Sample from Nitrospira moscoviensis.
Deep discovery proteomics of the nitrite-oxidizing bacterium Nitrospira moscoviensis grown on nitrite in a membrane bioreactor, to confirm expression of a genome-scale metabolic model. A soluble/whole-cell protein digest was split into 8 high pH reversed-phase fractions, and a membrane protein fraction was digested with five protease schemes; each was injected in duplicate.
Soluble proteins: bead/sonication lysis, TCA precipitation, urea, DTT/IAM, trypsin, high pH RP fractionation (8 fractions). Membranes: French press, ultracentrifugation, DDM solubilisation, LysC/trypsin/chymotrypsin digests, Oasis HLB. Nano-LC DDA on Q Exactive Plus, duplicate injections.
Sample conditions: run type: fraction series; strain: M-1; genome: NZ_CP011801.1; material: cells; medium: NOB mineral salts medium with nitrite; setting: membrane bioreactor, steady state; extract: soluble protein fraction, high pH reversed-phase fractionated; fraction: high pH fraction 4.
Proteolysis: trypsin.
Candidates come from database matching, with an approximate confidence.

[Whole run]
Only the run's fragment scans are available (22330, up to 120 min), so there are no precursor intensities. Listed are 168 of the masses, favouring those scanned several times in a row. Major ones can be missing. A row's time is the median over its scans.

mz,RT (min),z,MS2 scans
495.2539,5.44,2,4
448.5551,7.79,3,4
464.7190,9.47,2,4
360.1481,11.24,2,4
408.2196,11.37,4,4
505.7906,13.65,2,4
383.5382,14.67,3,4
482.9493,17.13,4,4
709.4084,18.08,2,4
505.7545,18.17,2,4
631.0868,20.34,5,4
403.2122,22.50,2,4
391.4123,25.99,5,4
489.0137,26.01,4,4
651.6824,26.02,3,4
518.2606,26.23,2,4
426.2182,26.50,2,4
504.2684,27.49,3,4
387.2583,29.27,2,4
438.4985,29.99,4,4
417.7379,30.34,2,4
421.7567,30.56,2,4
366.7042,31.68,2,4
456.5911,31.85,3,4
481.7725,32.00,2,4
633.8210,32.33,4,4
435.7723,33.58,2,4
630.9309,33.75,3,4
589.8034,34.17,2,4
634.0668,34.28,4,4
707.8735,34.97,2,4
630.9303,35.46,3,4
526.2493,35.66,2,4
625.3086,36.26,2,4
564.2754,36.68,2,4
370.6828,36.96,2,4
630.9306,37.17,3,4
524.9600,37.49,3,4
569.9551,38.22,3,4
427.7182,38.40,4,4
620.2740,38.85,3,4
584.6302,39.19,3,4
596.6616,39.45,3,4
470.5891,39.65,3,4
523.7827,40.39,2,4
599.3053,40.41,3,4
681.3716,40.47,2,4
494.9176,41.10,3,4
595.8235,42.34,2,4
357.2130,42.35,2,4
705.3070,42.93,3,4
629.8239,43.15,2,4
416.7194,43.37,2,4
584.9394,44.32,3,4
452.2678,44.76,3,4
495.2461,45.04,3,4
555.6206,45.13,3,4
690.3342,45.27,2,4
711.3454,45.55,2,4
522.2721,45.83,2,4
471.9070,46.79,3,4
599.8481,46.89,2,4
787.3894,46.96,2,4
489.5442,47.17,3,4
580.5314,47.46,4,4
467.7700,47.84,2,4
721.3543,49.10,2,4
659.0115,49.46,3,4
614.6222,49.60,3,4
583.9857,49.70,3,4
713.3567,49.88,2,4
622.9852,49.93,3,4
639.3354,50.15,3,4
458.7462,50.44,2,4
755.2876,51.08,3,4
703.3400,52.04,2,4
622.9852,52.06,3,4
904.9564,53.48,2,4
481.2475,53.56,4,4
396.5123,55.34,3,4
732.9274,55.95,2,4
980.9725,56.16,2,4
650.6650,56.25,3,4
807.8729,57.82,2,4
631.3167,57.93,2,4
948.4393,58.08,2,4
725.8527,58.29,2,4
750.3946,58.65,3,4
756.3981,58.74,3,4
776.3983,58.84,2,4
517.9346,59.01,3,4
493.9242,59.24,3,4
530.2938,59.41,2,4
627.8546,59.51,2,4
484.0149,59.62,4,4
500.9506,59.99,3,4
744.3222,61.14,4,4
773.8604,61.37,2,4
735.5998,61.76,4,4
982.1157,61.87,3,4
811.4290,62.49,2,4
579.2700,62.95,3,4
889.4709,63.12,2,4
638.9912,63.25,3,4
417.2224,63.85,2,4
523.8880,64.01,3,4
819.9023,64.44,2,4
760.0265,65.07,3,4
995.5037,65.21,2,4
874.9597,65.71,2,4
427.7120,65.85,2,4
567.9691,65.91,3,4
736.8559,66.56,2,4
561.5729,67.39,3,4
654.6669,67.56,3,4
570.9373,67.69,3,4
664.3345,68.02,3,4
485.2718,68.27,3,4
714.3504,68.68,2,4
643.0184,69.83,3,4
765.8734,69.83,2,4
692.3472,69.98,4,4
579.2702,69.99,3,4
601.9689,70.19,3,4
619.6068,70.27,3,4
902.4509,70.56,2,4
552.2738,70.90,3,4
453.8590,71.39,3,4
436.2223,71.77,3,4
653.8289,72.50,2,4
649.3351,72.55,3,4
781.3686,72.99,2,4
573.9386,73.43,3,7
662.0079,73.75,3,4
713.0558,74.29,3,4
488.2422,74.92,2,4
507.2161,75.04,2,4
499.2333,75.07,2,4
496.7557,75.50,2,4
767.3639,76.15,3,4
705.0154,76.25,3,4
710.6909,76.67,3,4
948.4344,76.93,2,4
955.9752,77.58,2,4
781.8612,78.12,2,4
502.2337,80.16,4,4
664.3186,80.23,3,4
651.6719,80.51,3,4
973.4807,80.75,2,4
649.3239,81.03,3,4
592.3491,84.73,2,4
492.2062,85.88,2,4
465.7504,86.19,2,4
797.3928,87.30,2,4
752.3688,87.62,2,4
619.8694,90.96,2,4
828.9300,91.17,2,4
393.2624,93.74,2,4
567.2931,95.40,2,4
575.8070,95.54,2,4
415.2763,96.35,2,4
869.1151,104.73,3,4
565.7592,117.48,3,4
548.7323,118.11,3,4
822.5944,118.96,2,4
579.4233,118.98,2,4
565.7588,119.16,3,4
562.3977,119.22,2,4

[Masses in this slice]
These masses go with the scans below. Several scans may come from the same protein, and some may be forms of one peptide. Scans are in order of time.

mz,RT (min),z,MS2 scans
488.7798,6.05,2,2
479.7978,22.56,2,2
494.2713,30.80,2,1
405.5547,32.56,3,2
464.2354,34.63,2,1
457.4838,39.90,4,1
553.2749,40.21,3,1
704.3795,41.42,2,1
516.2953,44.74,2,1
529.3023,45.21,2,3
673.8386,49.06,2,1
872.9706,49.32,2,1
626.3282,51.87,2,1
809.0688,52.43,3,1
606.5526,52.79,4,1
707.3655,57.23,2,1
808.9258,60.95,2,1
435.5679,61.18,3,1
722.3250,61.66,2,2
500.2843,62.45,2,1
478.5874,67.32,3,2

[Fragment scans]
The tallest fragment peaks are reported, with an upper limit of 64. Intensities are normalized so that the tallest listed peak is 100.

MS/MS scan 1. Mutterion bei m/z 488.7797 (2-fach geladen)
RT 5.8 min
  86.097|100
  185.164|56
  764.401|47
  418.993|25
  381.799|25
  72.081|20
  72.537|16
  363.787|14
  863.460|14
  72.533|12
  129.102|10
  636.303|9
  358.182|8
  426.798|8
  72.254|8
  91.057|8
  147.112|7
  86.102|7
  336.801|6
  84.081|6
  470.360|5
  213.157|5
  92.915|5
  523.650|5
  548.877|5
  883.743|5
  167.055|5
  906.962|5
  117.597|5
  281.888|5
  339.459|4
Rank 1: IVSNRPYK (0.90)
Protein: Uncharacterized protein (NITMOv2_0954, A0A0K2G8V4)
Assignments: {"y1": 147.112, "y6": 764.401, "y7": 863.460, "b2": 213.157, "y1-H2O": 129.102, "a2": 185.164, "internal SNR": 358.182, "immonium V": 72.081, "immonium K-NH3": 84.081, "immonium L/I": 86.097}

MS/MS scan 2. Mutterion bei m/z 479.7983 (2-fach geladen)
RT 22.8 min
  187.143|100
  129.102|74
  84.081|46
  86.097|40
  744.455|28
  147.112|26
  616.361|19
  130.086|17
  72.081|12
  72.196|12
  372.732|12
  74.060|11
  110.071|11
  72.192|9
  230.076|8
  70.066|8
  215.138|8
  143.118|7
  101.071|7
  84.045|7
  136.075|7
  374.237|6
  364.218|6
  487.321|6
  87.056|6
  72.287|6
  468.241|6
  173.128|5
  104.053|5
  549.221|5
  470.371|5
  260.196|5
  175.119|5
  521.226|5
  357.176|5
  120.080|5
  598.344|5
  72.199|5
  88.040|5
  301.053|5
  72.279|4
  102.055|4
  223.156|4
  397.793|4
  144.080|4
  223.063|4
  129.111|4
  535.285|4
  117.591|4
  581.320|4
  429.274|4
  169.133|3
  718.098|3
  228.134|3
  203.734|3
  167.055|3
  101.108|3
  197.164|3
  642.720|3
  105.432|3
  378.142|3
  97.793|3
Rank 1: TLKELNLK (0.99)
Protein: Uncharacterized protein (NITMOv2_0954, A0A0K2G8V4)
Assignments: {"y1": 147.112, "y2": 260.196, "y3": 374.237, "y4": 487.321, "y5": 616.361, "y6": 744.455, "y6²⁺": 372.732, "y7²⁺": 429.274, "b2": 215.138, "y1-H2O": 129.102, "y1-NH3": 130.086, "y6-NH3²⁺": 364.218, "a1": 74.060, "a2": 187.143, "internal LN": 228.134, "internal ELN": 357.176, "immonium E-H2O": 84.045, "immonium K-NH3": 84.081, "immonium L/I": 86.097, "immonium N": 87.056, "immonium K": 101.108, "immonium E": 102.055}

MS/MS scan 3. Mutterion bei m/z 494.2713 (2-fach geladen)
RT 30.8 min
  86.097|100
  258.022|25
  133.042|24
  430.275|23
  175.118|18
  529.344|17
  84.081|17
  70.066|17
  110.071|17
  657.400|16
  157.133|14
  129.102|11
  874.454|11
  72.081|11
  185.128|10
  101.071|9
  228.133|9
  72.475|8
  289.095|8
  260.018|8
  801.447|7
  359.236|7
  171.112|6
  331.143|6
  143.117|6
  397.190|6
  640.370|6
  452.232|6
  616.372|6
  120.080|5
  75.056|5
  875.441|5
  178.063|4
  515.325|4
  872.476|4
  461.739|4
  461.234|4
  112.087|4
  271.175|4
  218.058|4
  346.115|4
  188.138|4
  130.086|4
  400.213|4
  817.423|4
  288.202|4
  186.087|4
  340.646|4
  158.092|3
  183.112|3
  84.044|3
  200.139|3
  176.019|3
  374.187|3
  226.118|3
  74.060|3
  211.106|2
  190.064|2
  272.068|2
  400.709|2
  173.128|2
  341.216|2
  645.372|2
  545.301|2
Rank 1: LGC(cam)QVAALR (0.99)
Protein: Coproporphyrinogen III oxidase (hemY, A0A0K2G9A8)
Assignments: {"y1": 175.118, "y2": 288.202, "y3": 359.236, "y4": 430.275, "y5": 529.344, "y6": 657.400, "y7": 817.423, "y8": 874.454, "b2": 171.112, "b3": 331.143, "y1-NH3": 158.092, "y2-NH3": 271.175, "y6-NH3": 640.370, "y7-NH3²⁺": 400.709, "a2": 143.117, "internal AL-CO": 157.133, "internal AL": 185.128, "internal GC(cam)-CO": 190.064, "internal QV-CO": 200.139, "internal GC(cam)": 218.058, "internal QV": 228.133, "internal C(cam)Q": 289.095, "internal GC(cam)Q": 346.115, "immonium V": 72.081, "immonium Q-NH3": 84.044, "immonium L/I": 86.097, "immonium Q": 101.071, "immonium R-NH3": 112.087, "immonium C(cam)": 133.042}

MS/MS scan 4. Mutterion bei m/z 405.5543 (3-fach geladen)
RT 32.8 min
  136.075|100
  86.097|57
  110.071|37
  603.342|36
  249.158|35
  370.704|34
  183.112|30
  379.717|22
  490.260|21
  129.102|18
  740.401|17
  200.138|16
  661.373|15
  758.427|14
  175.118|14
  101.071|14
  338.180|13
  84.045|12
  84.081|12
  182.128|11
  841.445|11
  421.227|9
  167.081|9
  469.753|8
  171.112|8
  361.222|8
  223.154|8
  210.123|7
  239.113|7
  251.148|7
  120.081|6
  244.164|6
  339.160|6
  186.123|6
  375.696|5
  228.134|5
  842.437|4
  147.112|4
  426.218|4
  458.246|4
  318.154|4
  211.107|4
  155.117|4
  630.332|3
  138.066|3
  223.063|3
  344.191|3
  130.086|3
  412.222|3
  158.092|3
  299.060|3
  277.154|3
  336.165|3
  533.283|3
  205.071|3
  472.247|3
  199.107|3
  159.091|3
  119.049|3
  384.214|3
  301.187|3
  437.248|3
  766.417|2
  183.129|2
Rank 1: LYPTHLESVR (0.99)
Protein: Putative Hydrolase with N-terminal DNA-binding domain (NITMOv2_4601, A0A0K2GJ50)
Assignments: {"y1": 175.118, "y3": 361.222, "y4": 490.260, "y5": 603.342, "y6": 740.401, "y6²⁺": 370.704, "y7": 841.445, "y7²⁺": 421.227, "y8²⁺": 469.753, "b2": 277.154, "y1-NH3": 158.092, "y3-NH3": 344.191, "y4-H2O": 472.247, "y7-H2O²⁺": 412.222, "a2": 249.158, "internal PT-CO": 171.112, "internal PT": 199.107, "internal HL-CO": 223.154, "internal TH": 239.113, "internal HL": 251.148, "internal PTH-H2O": 318.154, "internal PTH": 336.165, "immonium E-H2O": 84.045, "immonium L/I": 86.097, "immonium H": 110.071, "immonium Y": 136.075}

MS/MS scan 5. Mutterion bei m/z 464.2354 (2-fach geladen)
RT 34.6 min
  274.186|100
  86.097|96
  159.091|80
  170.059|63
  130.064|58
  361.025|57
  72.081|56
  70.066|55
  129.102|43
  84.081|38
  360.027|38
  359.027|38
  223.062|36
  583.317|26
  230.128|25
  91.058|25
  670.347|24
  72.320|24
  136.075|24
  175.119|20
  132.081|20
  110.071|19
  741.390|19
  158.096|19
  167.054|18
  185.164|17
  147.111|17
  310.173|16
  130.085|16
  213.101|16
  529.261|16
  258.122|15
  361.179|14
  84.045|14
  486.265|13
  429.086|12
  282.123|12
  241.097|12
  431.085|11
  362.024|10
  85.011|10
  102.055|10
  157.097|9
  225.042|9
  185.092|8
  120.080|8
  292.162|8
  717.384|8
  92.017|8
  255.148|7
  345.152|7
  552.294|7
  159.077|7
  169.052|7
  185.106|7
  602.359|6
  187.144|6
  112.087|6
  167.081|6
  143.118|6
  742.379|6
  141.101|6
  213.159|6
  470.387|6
Rank 1: WASPPDVR (0.99)
Protein: DUF255 domain-containing protein (NITMOv2_2100, A0A0K2GD45)
Assignments: {"y1": 175.119, "y2": 274.186, "y4": 486.265, "y5": 583.317, "y5²⁺": 292.162, "y6": 670.347, "y7": 741.390, "b2": 258.122, "b3": 345.152, "a2": 230.128, "immonium P": 70.066, "immonium V": 72.081, "immonium R-NH3": 112.087, "immonium W": 159.091}

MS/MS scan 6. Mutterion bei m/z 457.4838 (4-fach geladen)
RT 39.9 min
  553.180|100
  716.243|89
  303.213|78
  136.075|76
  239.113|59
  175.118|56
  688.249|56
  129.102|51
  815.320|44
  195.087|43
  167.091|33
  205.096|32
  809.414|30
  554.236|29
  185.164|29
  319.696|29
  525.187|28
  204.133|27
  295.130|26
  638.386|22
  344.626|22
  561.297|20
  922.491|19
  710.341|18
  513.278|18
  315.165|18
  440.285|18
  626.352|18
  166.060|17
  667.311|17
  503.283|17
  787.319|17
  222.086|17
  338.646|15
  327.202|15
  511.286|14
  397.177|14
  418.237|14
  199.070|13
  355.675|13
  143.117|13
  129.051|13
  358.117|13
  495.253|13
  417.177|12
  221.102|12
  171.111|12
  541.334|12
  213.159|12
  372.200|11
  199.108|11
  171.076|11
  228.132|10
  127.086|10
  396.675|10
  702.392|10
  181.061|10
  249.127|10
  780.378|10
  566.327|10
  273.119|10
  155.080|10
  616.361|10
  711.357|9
Rank 1: THPGFDHIIVYEDKR (0.99)
Protein: lipopolysaccharide heptosyltransferase II (gmhB, A0A0K2GGF9)
Assignments: {"y1": 175.118, "y2": 303.213, "y3": 418.237, "y5": 710.341, "y5²⁺": 355.675, "y6": 809.414, "y7": 922.491, "b2": 239.113, "b7²⁺": 396.675, "b2-H2O": 221.102, "internal PGFD": 417.177, "internal PGFDH": 554.236, "internal PGFDHI": 667.311, "immonium Y": 136.075}

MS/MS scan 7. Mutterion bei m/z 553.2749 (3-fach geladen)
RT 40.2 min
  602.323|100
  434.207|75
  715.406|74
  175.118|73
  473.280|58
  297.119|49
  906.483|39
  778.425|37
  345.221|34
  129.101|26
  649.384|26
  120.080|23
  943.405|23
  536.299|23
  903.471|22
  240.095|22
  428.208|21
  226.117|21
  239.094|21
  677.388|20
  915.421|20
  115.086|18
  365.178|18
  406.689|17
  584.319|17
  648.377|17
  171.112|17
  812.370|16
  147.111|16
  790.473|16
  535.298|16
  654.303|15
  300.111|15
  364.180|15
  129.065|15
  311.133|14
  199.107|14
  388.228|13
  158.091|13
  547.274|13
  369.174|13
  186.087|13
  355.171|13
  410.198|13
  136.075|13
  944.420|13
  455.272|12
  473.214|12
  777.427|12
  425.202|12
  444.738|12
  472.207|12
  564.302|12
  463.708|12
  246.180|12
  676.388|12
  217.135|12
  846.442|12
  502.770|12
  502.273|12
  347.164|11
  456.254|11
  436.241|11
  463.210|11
Rank 1: C(pyrocam)RKPETGMIEQAVR (0.75) or anything else (0.25)
Protein: lipopolysaccharide heptosyltransferase II (gmhB, A0A0K2GGF9), if the peptide is right
Assignments: {"y1": 175.118, "y3": 345.221, "y4": 473.280, "y5": 602.323, "y6": 715.406, "y7": 846.442, "y8": 903.471, "y9²⁺": 502.770, "b2": 300.111, "b3": 428.208, "b5": 654.303, "b7": 812.370, "b7²⁺": 406.689, "b8": 943.405, "b8²⁺": 472.207, "y1-NH3": 158.091, "y4-H2O": 455.272, "y4-NH3": 456.254, "y5-H2O": 584.319, "b3-H2O": 410.198, "b6-H2O²⁺": 369.174, "b8-H2O²⁺": 463.210, "parent-H2O³⁺": 547.274, "internal AV": 171.112, "b8-H2O²⁺ iso1": 463.708}

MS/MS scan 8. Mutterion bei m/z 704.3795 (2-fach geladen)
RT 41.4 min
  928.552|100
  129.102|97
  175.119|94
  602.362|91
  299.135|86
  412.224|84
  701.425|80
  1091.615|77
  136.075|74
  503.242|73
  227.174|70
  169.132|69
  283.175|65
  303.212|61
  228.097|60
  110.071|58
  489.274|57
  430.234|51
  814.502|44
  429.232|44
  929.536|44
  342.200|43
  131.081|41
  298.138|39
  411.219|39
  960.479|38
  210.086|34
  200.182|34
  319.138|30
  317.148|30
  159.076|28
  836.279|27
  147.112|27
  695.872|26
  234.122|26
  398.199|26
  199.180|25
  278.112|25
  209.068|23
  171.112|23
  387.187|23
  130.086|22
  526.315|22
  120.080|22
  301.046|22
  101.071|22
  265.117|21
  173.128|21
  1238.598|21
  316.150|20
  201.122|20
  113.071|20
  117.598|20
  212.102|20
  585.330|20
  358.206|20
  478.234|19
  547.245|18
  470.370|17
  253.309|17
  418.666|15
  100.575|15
Rank 1: GTSAYNLVLGEKR (0.99)
Protein: Peptidoglycan-associated protein (pal, A0A0K2GHI3)
Assignments: {"y1": 175.119, "y2": 303.212, "y4": 489.274, "y5": 602.362, "y6": 701.425, "y7": 814.502, "y8": 928.552, "y9": 1091.615, "b2": 159.076, "b4": 317.148, "y5-NH3": 585.330, "b3-H2O": 228.097, "b4-H2O": 299.135, "a2": 131.081, "parent-NH3²⁺": 695.872, "immonium Y": 136.075}

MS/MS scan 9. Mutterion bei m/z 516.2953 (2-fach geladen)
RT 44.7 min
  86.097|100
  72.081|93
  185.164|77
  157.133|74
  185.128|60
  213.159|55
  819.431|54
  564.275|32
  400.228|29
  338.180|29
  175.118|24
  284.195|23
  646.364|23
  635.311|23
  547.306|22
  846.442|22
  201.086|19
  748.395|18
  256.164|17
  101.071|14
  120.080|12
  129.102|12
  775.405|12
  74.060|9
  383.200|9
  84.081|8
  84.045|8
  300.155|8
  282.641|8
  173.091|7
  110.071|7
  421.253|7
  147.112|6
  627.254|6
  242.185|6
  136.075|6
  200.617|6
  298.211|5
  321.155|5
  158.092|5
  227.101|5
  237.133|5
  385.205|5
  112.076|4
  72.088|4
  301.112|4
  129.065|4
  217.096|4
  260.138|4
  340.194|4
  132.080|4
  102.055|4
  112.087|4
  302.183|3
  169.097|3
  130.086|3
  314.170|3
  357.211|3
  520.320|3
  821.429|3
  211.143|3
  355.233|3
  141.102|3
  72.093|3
Rank 1: VLALAPEYR (0.99)
Protein: Putative Hydrolase with N-terminal DNA-binding domain (NITMOv2_4601, A0A0K2GJ50)
Assignments: {"y1": 175.118, "y2": 338.180, "y4": 564.275, "y4²⁺": 282.641, "y5": 635.311, "y6": 748.395, "y7": 819.431, "b2": 213.159, "b3": 284.195, "y1-NH3": 158.092, "y2-NH3": 321.155, "a2": 185.164, "internal AP-CO": 141.102, "internal LA-CO": 157.133, "internal AP": 169.097, "internal LA": 185.128, "internal PE": 227.101, "internal ALA": 256.164, "internal LAL": 298.211, "immonium V": 72.081, "immonium E-H2O": 84.045, "immonium L/I": 86.097, "immonium E": 102.055, "immonium R-NH3": 112.087, "immonium Y": 136.075}

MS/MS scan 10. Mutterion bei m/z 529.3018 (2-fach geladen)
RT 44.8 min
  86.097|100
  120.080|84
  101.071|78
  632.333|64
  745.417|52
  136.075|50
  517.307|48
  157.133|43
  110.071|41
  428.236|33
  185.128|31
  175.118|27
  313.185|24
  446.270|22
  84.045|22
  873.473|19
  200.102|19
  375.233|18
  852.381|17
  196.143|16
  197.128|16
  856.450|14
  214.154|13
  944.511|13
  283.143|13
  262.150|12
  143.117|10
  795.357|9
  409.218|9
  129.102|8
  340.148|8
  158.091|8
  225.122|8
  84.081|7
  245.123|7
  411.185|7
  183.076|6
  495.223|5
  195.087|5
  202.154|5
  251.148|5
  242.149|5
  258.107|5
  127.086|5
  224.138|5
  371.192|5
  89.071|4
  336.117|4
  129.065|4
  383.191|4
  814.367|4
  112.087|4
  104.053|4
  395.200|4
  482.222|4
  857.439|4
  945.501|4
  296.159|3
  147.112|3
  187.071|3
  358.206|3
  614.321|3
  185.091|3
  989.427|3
Rank 1: LAQLDAALSR (0.99)
Protein: Coproporphyrinogen III oxidase (hemY, A0A0K2G9A8)
Assignments: {"y1": 175.118, "y2": 262.150, "y3": 375.233, "y4": 446.270, "y5": 517.307, "y6": 632.333, "y7": 745.417, "y8": 873.473, "y9": 944.511, "b2": 185.128, "b3": 313.185, "y1-NH3": 158.091, "y2-NH3": 245.123, "y3-NH3": 358.206, "y6-H2O": 614.321, "y8-NH3": 856.450, "y8-H2O²⁺": 428.236, "b3-NH3": 296.159, "a2": 157.133, "internal DA": 187.071, "internal AQ": 200.102, "internal QL-CO": 214.154, "internal QL": 242.149, "internal DAA": 258.107, "internal LDAA": 371.192, "immonium Q-NH3": 84.045, "immonium L/I": 86.097, "immonium Q": 101.071, "immonium R-NH3": 112.087}

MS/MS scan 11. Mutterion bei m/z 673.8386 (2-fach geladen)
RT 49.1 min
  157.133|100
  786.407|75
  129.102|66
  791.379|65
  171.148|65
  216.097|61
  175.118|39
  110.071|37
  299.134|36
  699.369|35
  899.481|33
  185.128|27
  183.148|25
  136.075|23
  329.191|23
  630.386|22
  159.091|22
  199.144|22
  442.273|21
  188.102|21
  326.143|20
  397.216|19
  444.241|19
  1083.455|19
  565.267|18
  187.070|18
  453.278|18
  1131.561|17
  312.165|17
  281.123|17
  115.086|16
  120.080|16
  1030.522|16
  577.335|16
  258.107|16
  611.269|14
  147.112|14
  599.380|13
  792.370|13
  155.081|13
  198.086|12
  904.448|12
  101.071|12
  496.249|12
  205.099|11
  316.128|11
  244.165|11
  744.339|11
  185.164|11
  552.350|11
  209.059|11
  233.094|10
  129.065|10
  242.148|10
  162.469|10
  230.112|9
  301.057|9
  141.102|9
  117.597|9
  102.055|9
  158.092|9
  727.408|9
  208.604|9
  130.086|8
Rank 1: NTTMLSGAELPGR (0.99)
Protein: DUF255 domain-containing protein (NITMOv2_2100, A0A0K2GD45)
Assignments: {"y1": 175.118, "y3": 329.191, "y4": 442.273, "y7": 699.369, "y8": 786.407, "y9": 899.481, "y10": 1030.522, "y11": 1131.561, "b2": 216.097, "y1-NH3": 158.092, "y3-NH3": 312.165, "b2-H2O": 198.086, "b3-H2O": 299.134, "a2": 188.102, "internal GAE": 258.107, "immonium E": 102.055}

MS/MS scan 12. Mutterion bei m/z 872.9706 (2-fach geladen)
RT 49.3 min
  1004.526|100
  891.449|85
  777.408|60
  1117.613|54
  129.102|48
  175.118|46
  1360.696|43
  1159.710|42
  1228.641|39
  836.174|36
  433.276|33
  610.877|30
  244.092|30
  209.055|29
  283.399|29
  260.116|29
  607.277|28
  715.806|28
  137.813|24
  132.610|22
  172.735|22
Rank 1: LGLTDQLINTNETGKK (0.90)
Protein: Coproporphyrinogen III oxidase (hemY, A0A0K2G9A8)
Assignments: {"y4": 433.276, "y7": 777.408, "y8": 891.449, "y9": 1004.526, "y10": 1117.613, "y12": 1360.696, "y1-H2O": 129.102, "y11-NH3": 1228.641, "internal DQ": 244.092}

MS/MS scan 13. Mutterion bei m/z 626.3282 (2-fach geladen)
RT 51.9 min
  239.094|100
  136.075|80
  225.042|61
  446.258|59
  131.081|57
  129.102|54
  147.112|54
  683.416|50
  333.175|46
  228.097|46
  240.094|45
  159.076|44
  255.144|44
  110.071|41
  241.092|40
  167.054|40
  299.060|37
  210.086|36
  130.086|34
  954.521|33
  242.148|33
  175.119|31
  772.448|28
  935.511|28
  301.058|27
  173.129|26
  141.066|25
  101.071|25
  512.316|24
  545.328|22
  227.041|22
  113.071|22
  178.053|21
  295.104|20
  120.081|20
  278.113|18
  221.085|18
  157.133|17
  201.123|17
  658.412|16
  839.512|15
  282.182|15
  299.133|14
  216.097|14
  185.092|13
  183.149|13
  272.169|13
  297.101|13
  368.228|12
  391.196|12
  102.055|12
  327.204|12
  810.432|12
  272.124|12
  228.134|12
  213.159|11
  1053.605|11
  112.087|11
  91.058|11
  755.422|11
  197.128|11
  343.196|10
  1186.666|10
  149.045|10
Against scan 8, this peptide measures about 156.10 Da lighter. Shared peaks include scan 8's b2. Shifted by that mass: scan 8's y2 to 147.112 (y1 here), y4 to 333.175 (y3 here), y5 to 446.258 (y4 here), y6 to 545.328 (y5 here), y7 to 658.412 (y6 here).
Rank 1: GTSAYNLVLGEK (0.99)
Protein: Peptidoglycan-associated protein (pal, A0A0K2GHI3)
Assignments: {"y1": 147.112, "y3": 333.175, "y4": 446.258, "y5": 545.328, "y6": 658.412, "y7": 772.448, "y8": 935.511, "b2": 159.076, "y1-H2O": 129.102, "y1-NH3": 130.086, "y7-NH3": 755.422, "b2-H2O": 141.066, "b3-H2O": 228.097, "b4-H2O": 299.133, "a2": 131.081, "internal NLV": 327.204, "internal YNL": 391.196, "immonium E": 102.055, "immonium Y": 136.075}

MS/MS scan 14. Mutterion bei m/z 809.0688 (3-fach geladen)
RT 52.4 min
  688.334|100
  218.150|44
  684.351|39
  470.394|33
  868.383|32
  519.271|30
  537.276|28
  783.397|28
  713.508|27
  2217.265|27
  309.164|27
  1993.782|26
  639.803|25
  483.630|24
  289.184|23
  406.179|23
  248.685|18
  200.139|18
Rank 1: AGAHSLFVTTGNEAAHEQAELAAK via the M+2 peak (0.60) or anything else (0.40)
Protein: lipopolysaccharide heptosyltransferase II (gmhB, A0A0K2GGF9), if the peptide is right
Assignments: {"y2": 218.150, "y3": 289.184, "b6": 537.276, "b7": 684.351, "y2-H2O": 200.139, "b5-H2O": 406.179, "b6-H2O": 519.271}

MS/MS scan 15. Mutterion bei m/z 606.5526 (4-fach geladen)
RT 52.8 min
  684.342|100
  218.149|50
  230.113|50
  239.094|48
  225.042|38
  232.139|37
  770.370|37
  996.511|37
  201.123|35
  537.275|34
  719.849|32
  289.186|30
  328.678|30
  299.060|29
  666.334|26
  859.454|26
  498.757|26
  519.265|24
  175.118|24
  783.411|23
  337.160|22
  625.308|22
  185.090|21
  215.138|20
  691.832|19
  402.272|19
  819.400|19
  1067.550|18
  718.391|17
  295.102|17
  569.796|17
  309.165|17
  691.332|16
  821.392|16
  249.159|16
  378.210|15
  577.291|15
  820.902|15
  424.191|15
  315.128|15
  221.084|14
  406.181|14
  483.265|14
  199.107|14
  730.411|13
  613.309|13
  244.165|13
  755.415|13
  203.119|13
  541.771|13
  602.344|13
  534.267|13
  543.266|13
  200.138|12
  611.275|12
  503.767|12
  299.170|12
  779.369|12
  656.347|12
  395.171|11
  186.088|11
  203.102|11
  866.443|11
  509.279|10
Rank 1: AGAHSLFVTTGNEAAHEQAELAAK (0.99)
Protein: lipopolysaccharide heptosyltransferase II (gmhB, A0A0K2GGF9)
Assignments: {"y2": 218.149, "y3": 289.186, "y4": 402.272, "y6": 602.344, "y7": 730.411, "y8": 859.454, "y9": 996.511, "y9²⁺": 498.757, "y10": 1067.550, "y11²⁺": 569.796, "y13²⁺": 691.332, "y14²⁺": 719.849, "y15²⁺": 770.370, "y16²⁺": 820.902, "b4": 337.160, "b5": 424.191, "b6": 537.275, "b7": 684.342, "b8": 783.411, "y2-H2O": 200.138, "y2-NH3": 201.123, "y12-H2O²⁺": 625.308, "b5-H2O": 406.181, "b6-H2O": 519.265, "b7-H2O": 666.334, "b9-H2O": 866.443, "a4": 309.165, "a6": 509.279, "a7": 656.347, "a8": 755.415, "internal TT-H2O": 185.090, "internal TT": 203.102, "internal NEA": 315.128, "y13²⁺ iso1": 691.832}

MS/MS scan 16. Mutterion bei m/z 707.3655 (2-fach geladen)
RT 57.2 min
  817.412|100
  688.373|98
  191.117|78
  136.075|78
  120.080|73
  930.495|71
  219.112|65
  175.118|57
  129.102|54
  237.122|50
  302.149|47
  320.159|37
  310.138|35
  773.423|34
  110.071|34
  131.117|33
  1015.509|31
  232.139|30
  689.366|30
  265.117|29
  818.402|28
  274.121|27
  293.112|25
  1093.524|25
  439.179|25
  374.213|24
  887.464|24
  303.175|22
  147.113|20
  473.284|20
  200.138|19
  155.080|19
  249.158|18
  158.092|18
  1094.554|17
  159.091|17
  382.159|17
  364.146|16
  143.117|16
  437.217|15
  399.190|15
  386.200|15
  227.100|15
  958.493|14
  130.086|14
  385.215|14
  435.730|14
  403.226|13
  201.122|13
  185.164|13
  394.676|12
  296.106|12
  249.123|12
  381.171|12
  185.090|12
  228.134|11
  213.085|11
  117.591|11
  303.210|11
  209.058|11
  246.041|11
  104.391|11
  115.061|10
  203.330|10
Rank 1: AFTYLESQVAAGR via the M+1 peak (0.90)
Protein: DUF255 domain-containing protein (NITMOv2_2100, A0A0K2GD45)
Assignments: {"y1": 175.118, "y2": 232.139, "y3": 303.175, "y4": 374.213, "y5": 473.284, "y7": 688.373, "y8": 817.412, "y9": 930.495, "b2": 219.112, "b3": 320.159, "y1-NH3": 158.092, "b3-H2O": 302.149, "b10-NH3": 1093.524, "a2": 191.117, "internal QV-CO": 200.138, "internal QV": 228.134, "internal TY-CO": 237.122, "internal FT": 249.123, "internal TY": 265.117, "internal SQVA": 386.200, "immonium F": 120.080, "immonium Y": 136.075}

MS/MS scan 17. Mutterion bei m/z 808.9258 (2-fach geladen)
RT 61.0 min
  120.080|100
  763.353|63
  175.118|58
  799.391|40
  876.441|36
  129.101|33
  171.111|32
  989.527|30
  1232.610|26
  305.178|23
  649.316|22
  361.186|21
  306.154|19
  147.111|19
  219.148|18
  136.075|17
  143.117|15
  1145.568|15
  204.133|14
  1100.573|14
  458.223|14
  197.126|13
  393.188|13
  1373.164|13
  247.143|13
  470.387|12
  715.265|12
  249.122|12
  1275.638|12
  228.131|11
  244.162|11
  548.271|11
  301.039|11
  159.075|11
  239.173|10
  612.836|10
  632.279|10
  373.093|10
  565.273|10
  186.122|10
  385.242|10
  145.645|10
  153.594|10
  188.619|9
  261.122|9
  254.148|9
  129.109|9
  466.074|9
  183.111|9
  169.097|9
Compared with scan 12, the neutral mass is about 128.09 Da lighter. Shifted by that mass: scan 12's y4 to 305.178 (y3 here), y7 to 649.316 (y6 here), y8 to 763.353 (y7 here), y9 to 876.441 (y8 here), y10 to 989.527 (y9 here).
Rank 1: LGLTDQLINTNETGK (0.99)
Protein: Coproporphyrinogen III oxidase (hemY, A0A0K2G9A8)
Assignments: {"y1": 147.111, "y2": 204.133, "y3": 305.178, "y5": 548.271, "y6": 649.316, "y7": 763.353, "y8": 876.441, "y9": 989.527, "y11": 1232.610, "b2": 171.111, "b4": 385.242, "y1-H2O": 129.101, "y2-H2O": 186.122, "y6-NH3": 632.279, "y10-NH3": 1100.573, "a2": 143.117, "internal LTDQ": 458.223}

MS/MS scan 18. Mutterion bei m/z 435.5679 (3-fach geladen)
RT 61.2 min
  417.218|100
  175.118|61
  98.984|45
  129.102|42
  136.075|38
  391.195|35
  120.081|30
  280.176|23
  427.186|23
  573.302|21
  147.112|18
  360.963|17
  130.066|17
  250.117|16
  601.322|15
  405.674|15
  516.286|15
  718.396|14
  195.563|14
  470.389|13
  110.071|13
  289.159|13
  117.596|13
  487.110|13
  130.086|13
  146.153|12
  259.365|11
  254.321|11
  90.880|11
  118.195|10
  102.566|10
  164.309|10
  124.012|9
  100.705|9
Rank 1: NYLVELGVGANR (0.99)
Protein: Peptidoglycan-associated protein (pal, A0A0K2GHI3)
Assignments: {"y1": 175.118, "y2": 289.159, "y4": 417.218, "y5": 516.286, "y6": 573.302, "b3": 391.195, "a2": 250.117, "immonium Y": 136.075}

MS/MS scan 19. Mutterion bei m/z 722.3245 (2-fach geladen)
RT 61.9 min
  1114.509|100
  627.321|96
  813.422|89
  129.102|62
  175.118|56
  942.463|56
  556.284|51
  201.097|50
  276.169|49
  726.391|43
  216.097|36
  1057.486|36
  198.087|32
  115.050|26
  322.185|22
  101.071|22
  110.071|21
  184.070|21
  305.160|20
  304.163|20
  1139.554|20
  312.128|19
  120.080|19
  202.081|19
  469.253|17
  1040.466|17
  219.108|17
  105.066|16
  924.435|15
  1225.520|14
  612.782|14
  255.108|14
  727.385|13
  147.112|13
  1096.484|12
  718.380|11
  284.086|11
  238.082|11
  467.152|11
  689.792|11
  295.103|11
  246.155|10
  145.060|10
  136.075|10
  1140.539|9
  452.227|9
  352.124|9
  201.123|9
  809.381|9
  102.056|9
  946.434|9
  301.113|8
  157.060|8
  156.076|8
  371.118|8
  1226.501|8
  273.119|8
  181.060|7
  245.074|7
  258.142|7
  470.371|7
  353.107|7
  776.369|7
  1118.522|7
Rank 1: GGSQGDESVASFFR (0.99)
Protein: Coproporphyrinogen III oxidase (hemY, A0A0K2G9A8)
Assignments: {"y1": 175.118, "y2": 322.185, "y3": 469.253, "y4": 556.284, "y5": 627.321, "y6": 726.391, "y7": 813.422, "y8": 942.463, "y9": 1057.486, "y10": 1114.509, "b2": 115.050, "b3": 202.081, "y2-NH3": 305.160, "y3-NH3": 452.227, "y9-NH3": 1040.466, "y11-H2O²⁺": 612.782, "b3-H2O": 184.070, "b4-H2O": 312.128, "internal GS": 145.060, "internal SQ-H2O": 198.087, "internal SQ": 216.097, "internal DE": 245.074, "internal GSQ-H2O": 255.108, "internal SVA": 258.142, "internal GSQ": 273.119, "internal QGD": 301.113, "immonium Q": 101.071, "immonium E": 102.056, "immonium F": 120.080}

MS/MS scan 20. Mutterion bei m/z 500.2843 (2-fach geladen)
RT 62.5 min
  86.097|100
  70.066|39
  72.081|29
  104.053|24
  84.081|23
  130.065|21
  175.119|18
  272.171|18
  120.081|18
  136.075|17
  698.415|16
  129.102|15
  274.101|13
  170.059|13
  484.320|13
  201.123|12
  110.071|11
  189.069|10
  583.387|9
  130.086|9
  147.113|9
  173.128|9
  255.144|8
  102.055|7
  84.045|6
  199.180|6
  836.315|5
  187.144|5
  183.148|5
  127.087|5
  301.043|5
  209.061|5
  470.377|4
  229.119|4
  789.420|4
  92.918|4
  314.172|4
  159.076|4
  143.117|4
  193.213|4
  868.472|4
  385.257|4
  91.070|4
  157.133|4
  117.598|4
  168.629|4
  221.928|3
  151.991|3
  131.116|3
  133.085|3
Rank 1: MGLDVVIPR (0.99)
Protein: Coproporphyrinogen III oxidase (hemY, A0A0K2G9A8)
Assignments: {"y1": 175.119, "y2": 272.171, "y3": 385.257, "y4": 484.320, "y5": 583.387, "y6": 698.415, "b2": 189.069, "y2-NH3": 255.144, "internal LD-CO": 201.123, "internal LD": 229.119, "internal DVV": 314.172, "immonium P": 70.066, "immonium V": 72.081, "immonium L/I": 86.097, "immonium M": 104.053}

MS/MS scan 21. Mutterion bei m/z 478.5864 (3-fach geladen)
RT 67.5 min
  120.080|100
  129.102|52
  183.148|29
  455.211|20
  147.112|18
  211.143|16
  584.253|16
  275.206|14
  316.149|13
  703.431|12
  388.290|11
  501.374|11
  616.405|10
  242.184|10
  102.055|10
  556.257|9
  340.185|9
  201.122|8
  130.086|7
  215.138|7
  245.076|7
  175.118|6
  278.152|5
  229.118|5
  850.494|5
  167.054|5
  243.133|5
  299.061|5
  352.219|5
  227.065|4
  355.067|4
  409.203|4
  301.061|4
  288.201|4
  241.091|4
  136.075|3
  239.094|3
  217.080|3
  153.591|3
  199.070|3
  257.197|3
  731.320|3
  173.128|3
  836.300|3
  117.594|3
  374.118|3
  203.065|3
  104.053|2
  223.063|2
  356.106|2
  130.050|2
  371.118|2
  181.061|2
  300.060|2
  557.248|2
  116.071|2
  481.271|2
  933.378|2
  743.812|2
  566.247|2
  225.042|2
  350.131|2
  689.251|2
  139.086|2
Rank 1: PLEDEFSDILKK (0.99)
Protein: Putative Hydrolase with N-terminal DNA-binding domain (NITMOv2_4601, A0A0K2GJ50)
Assignments: {"y1": 147.112, "y2": 275.206, "y3": 388.290, "y4": 501.374, "y5": 616.405, "y6": 703.431, "y6²⁺": 352.219, "y7": 850.494, "b2": 211.143, "b3": 340.185, "b4": 455.211, "b5": 584.253, "b6": 731.320, "b8": 933.378, "y1-H2O": 129.102, "y1-NH3": 130.086, "y2-H2O": 257.197, "y8-H2O²⁺": 481.271, "b5-H2O": 566.247, "a2": 183.148, "a5": 556.257, "internal DI-CO": 201.122, "internal SD": 203.065, "internal LE-CO": 215.138, "internal ED-CO": 217.080, "internal ED-H2O": 227.065, "internal DI": 229.118, "internal LK": 242.184, "internal LE": 243.133, "internal ED": 245.076, "internal SDI": 316.149, "internal FSD": 350.131, "internal EDE-H2O": 356.106, "internal EDE": 374.118, "immonium E": 102.055, "immonium F": 120.080}

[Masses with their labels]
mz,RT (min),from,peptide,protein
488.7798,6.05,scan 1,IVSNRPYK,Uncharacterized protein (A0A0K2G8V4)
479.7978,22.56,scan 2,TLKELNLK,Uncharacterized protein (A0A0K2G8V4)
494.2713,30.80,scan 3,LGC(cam)QVAALR,hemY
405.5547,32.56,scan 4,LYPTHLESVR,Putative Hydrolase with N-terminal DNA-binding domain (A0A0K2GJ50)
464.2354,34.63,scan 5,WASPPDVR,DUF255 domain-containing protein (A0A0K2GD45)
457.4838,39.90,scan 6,THPGFDHIIVYEDKR,gmhB
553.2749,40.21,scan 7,C(pyrocam)RKPETGMIEQAVR (uncertain),"gmhB, if the peptide is right"
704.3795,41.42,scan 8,GTSAYNLVLGEKR,pal
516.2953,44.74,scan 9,VLALAPEYR,Putative Hydrolase with N-terminal DNA-binding domain (A0A0K2GJ50)
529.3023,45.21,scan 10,LAQLDAALSR,hemY
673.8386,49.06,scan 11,NTTMLSGAELPGR,DUF255 domain-containing protein (A0A0K2GD45)
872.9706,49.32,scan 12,LGLTDQLINTNETGKK,hemY
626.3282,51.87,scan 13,GTSAYNLVLGEK,pal
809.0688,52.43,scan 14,AGAHSLFVTTGNEAAHEQAELAAK via the M+2 peak (uncertain),"gmhB, if the peptide is right"
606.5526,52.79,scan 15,AGAHSLFVTTGNEAAHEQAELAAK,gmhB
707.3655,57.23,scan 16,AFTYLESQVAAGR via the M+1 peak,DUF255 domain-containing protein (A0A0K2GD45)
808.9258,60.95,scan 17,LGLTDQLINTNETGK,hemY
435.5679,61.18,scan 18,NYLVELGVGANR,pal
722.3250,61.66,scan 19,GGSQGDESVASFFR,hemY
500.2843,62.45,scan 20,MGLDVVIPR,hemY
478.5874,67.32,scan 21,PLEDEFSDILKK,Putative Hydrolase with N-terminal DNA-binding domain (A0A0K2GJ50)

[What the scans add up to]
- Scans 1 and 2: 2 peptides of Uncharacterized protein (NITMOv2_0954, A0A0K2G8V4). These scans cover residues 55-62 and 195-202 of its 229 residues.
- Scans 3, 10, 12, 17, 19 and 20: 6 peptides of Coproporphyrinogen III oxidase (hemY, A0A0K2G9A8). These scans cover residues 80-95, 136-158, 255-263 and 434-443 of its 483 residues.
- Scans 4, 9 and 21: 3 peptides of Putative Hydrolase with N-terminal DNA-binding domain (NITMOv2_4601, A0A0K2GJ50). These scans cover residues 2-13, 236-245 and 248-256 of its 280 residues.
- Scans 5, 11 and 16: 3 peptides of DUF255 domain-containing protein (NITMOv2_2100, A0A0K2GD45). These scans cover residues 696-708, 908-920 and 1205-1212 of its 1224 residues.
- Scans 6 and 15: 2 peptides of lipopolysaccharide heptosyltransferase II (gmhB, A0A0K2GGF9). These scans cover residues 67-81 and 526-549 of its 594 residues. Scans 7 and 14 may belong here too.
- Scans 8, 13 and 18: 3 peptides of Peptidoglycan-associated protein (pal, A0A0K2GHI3). These scans cover residues 182-194 and 200-211 of its 246 residues.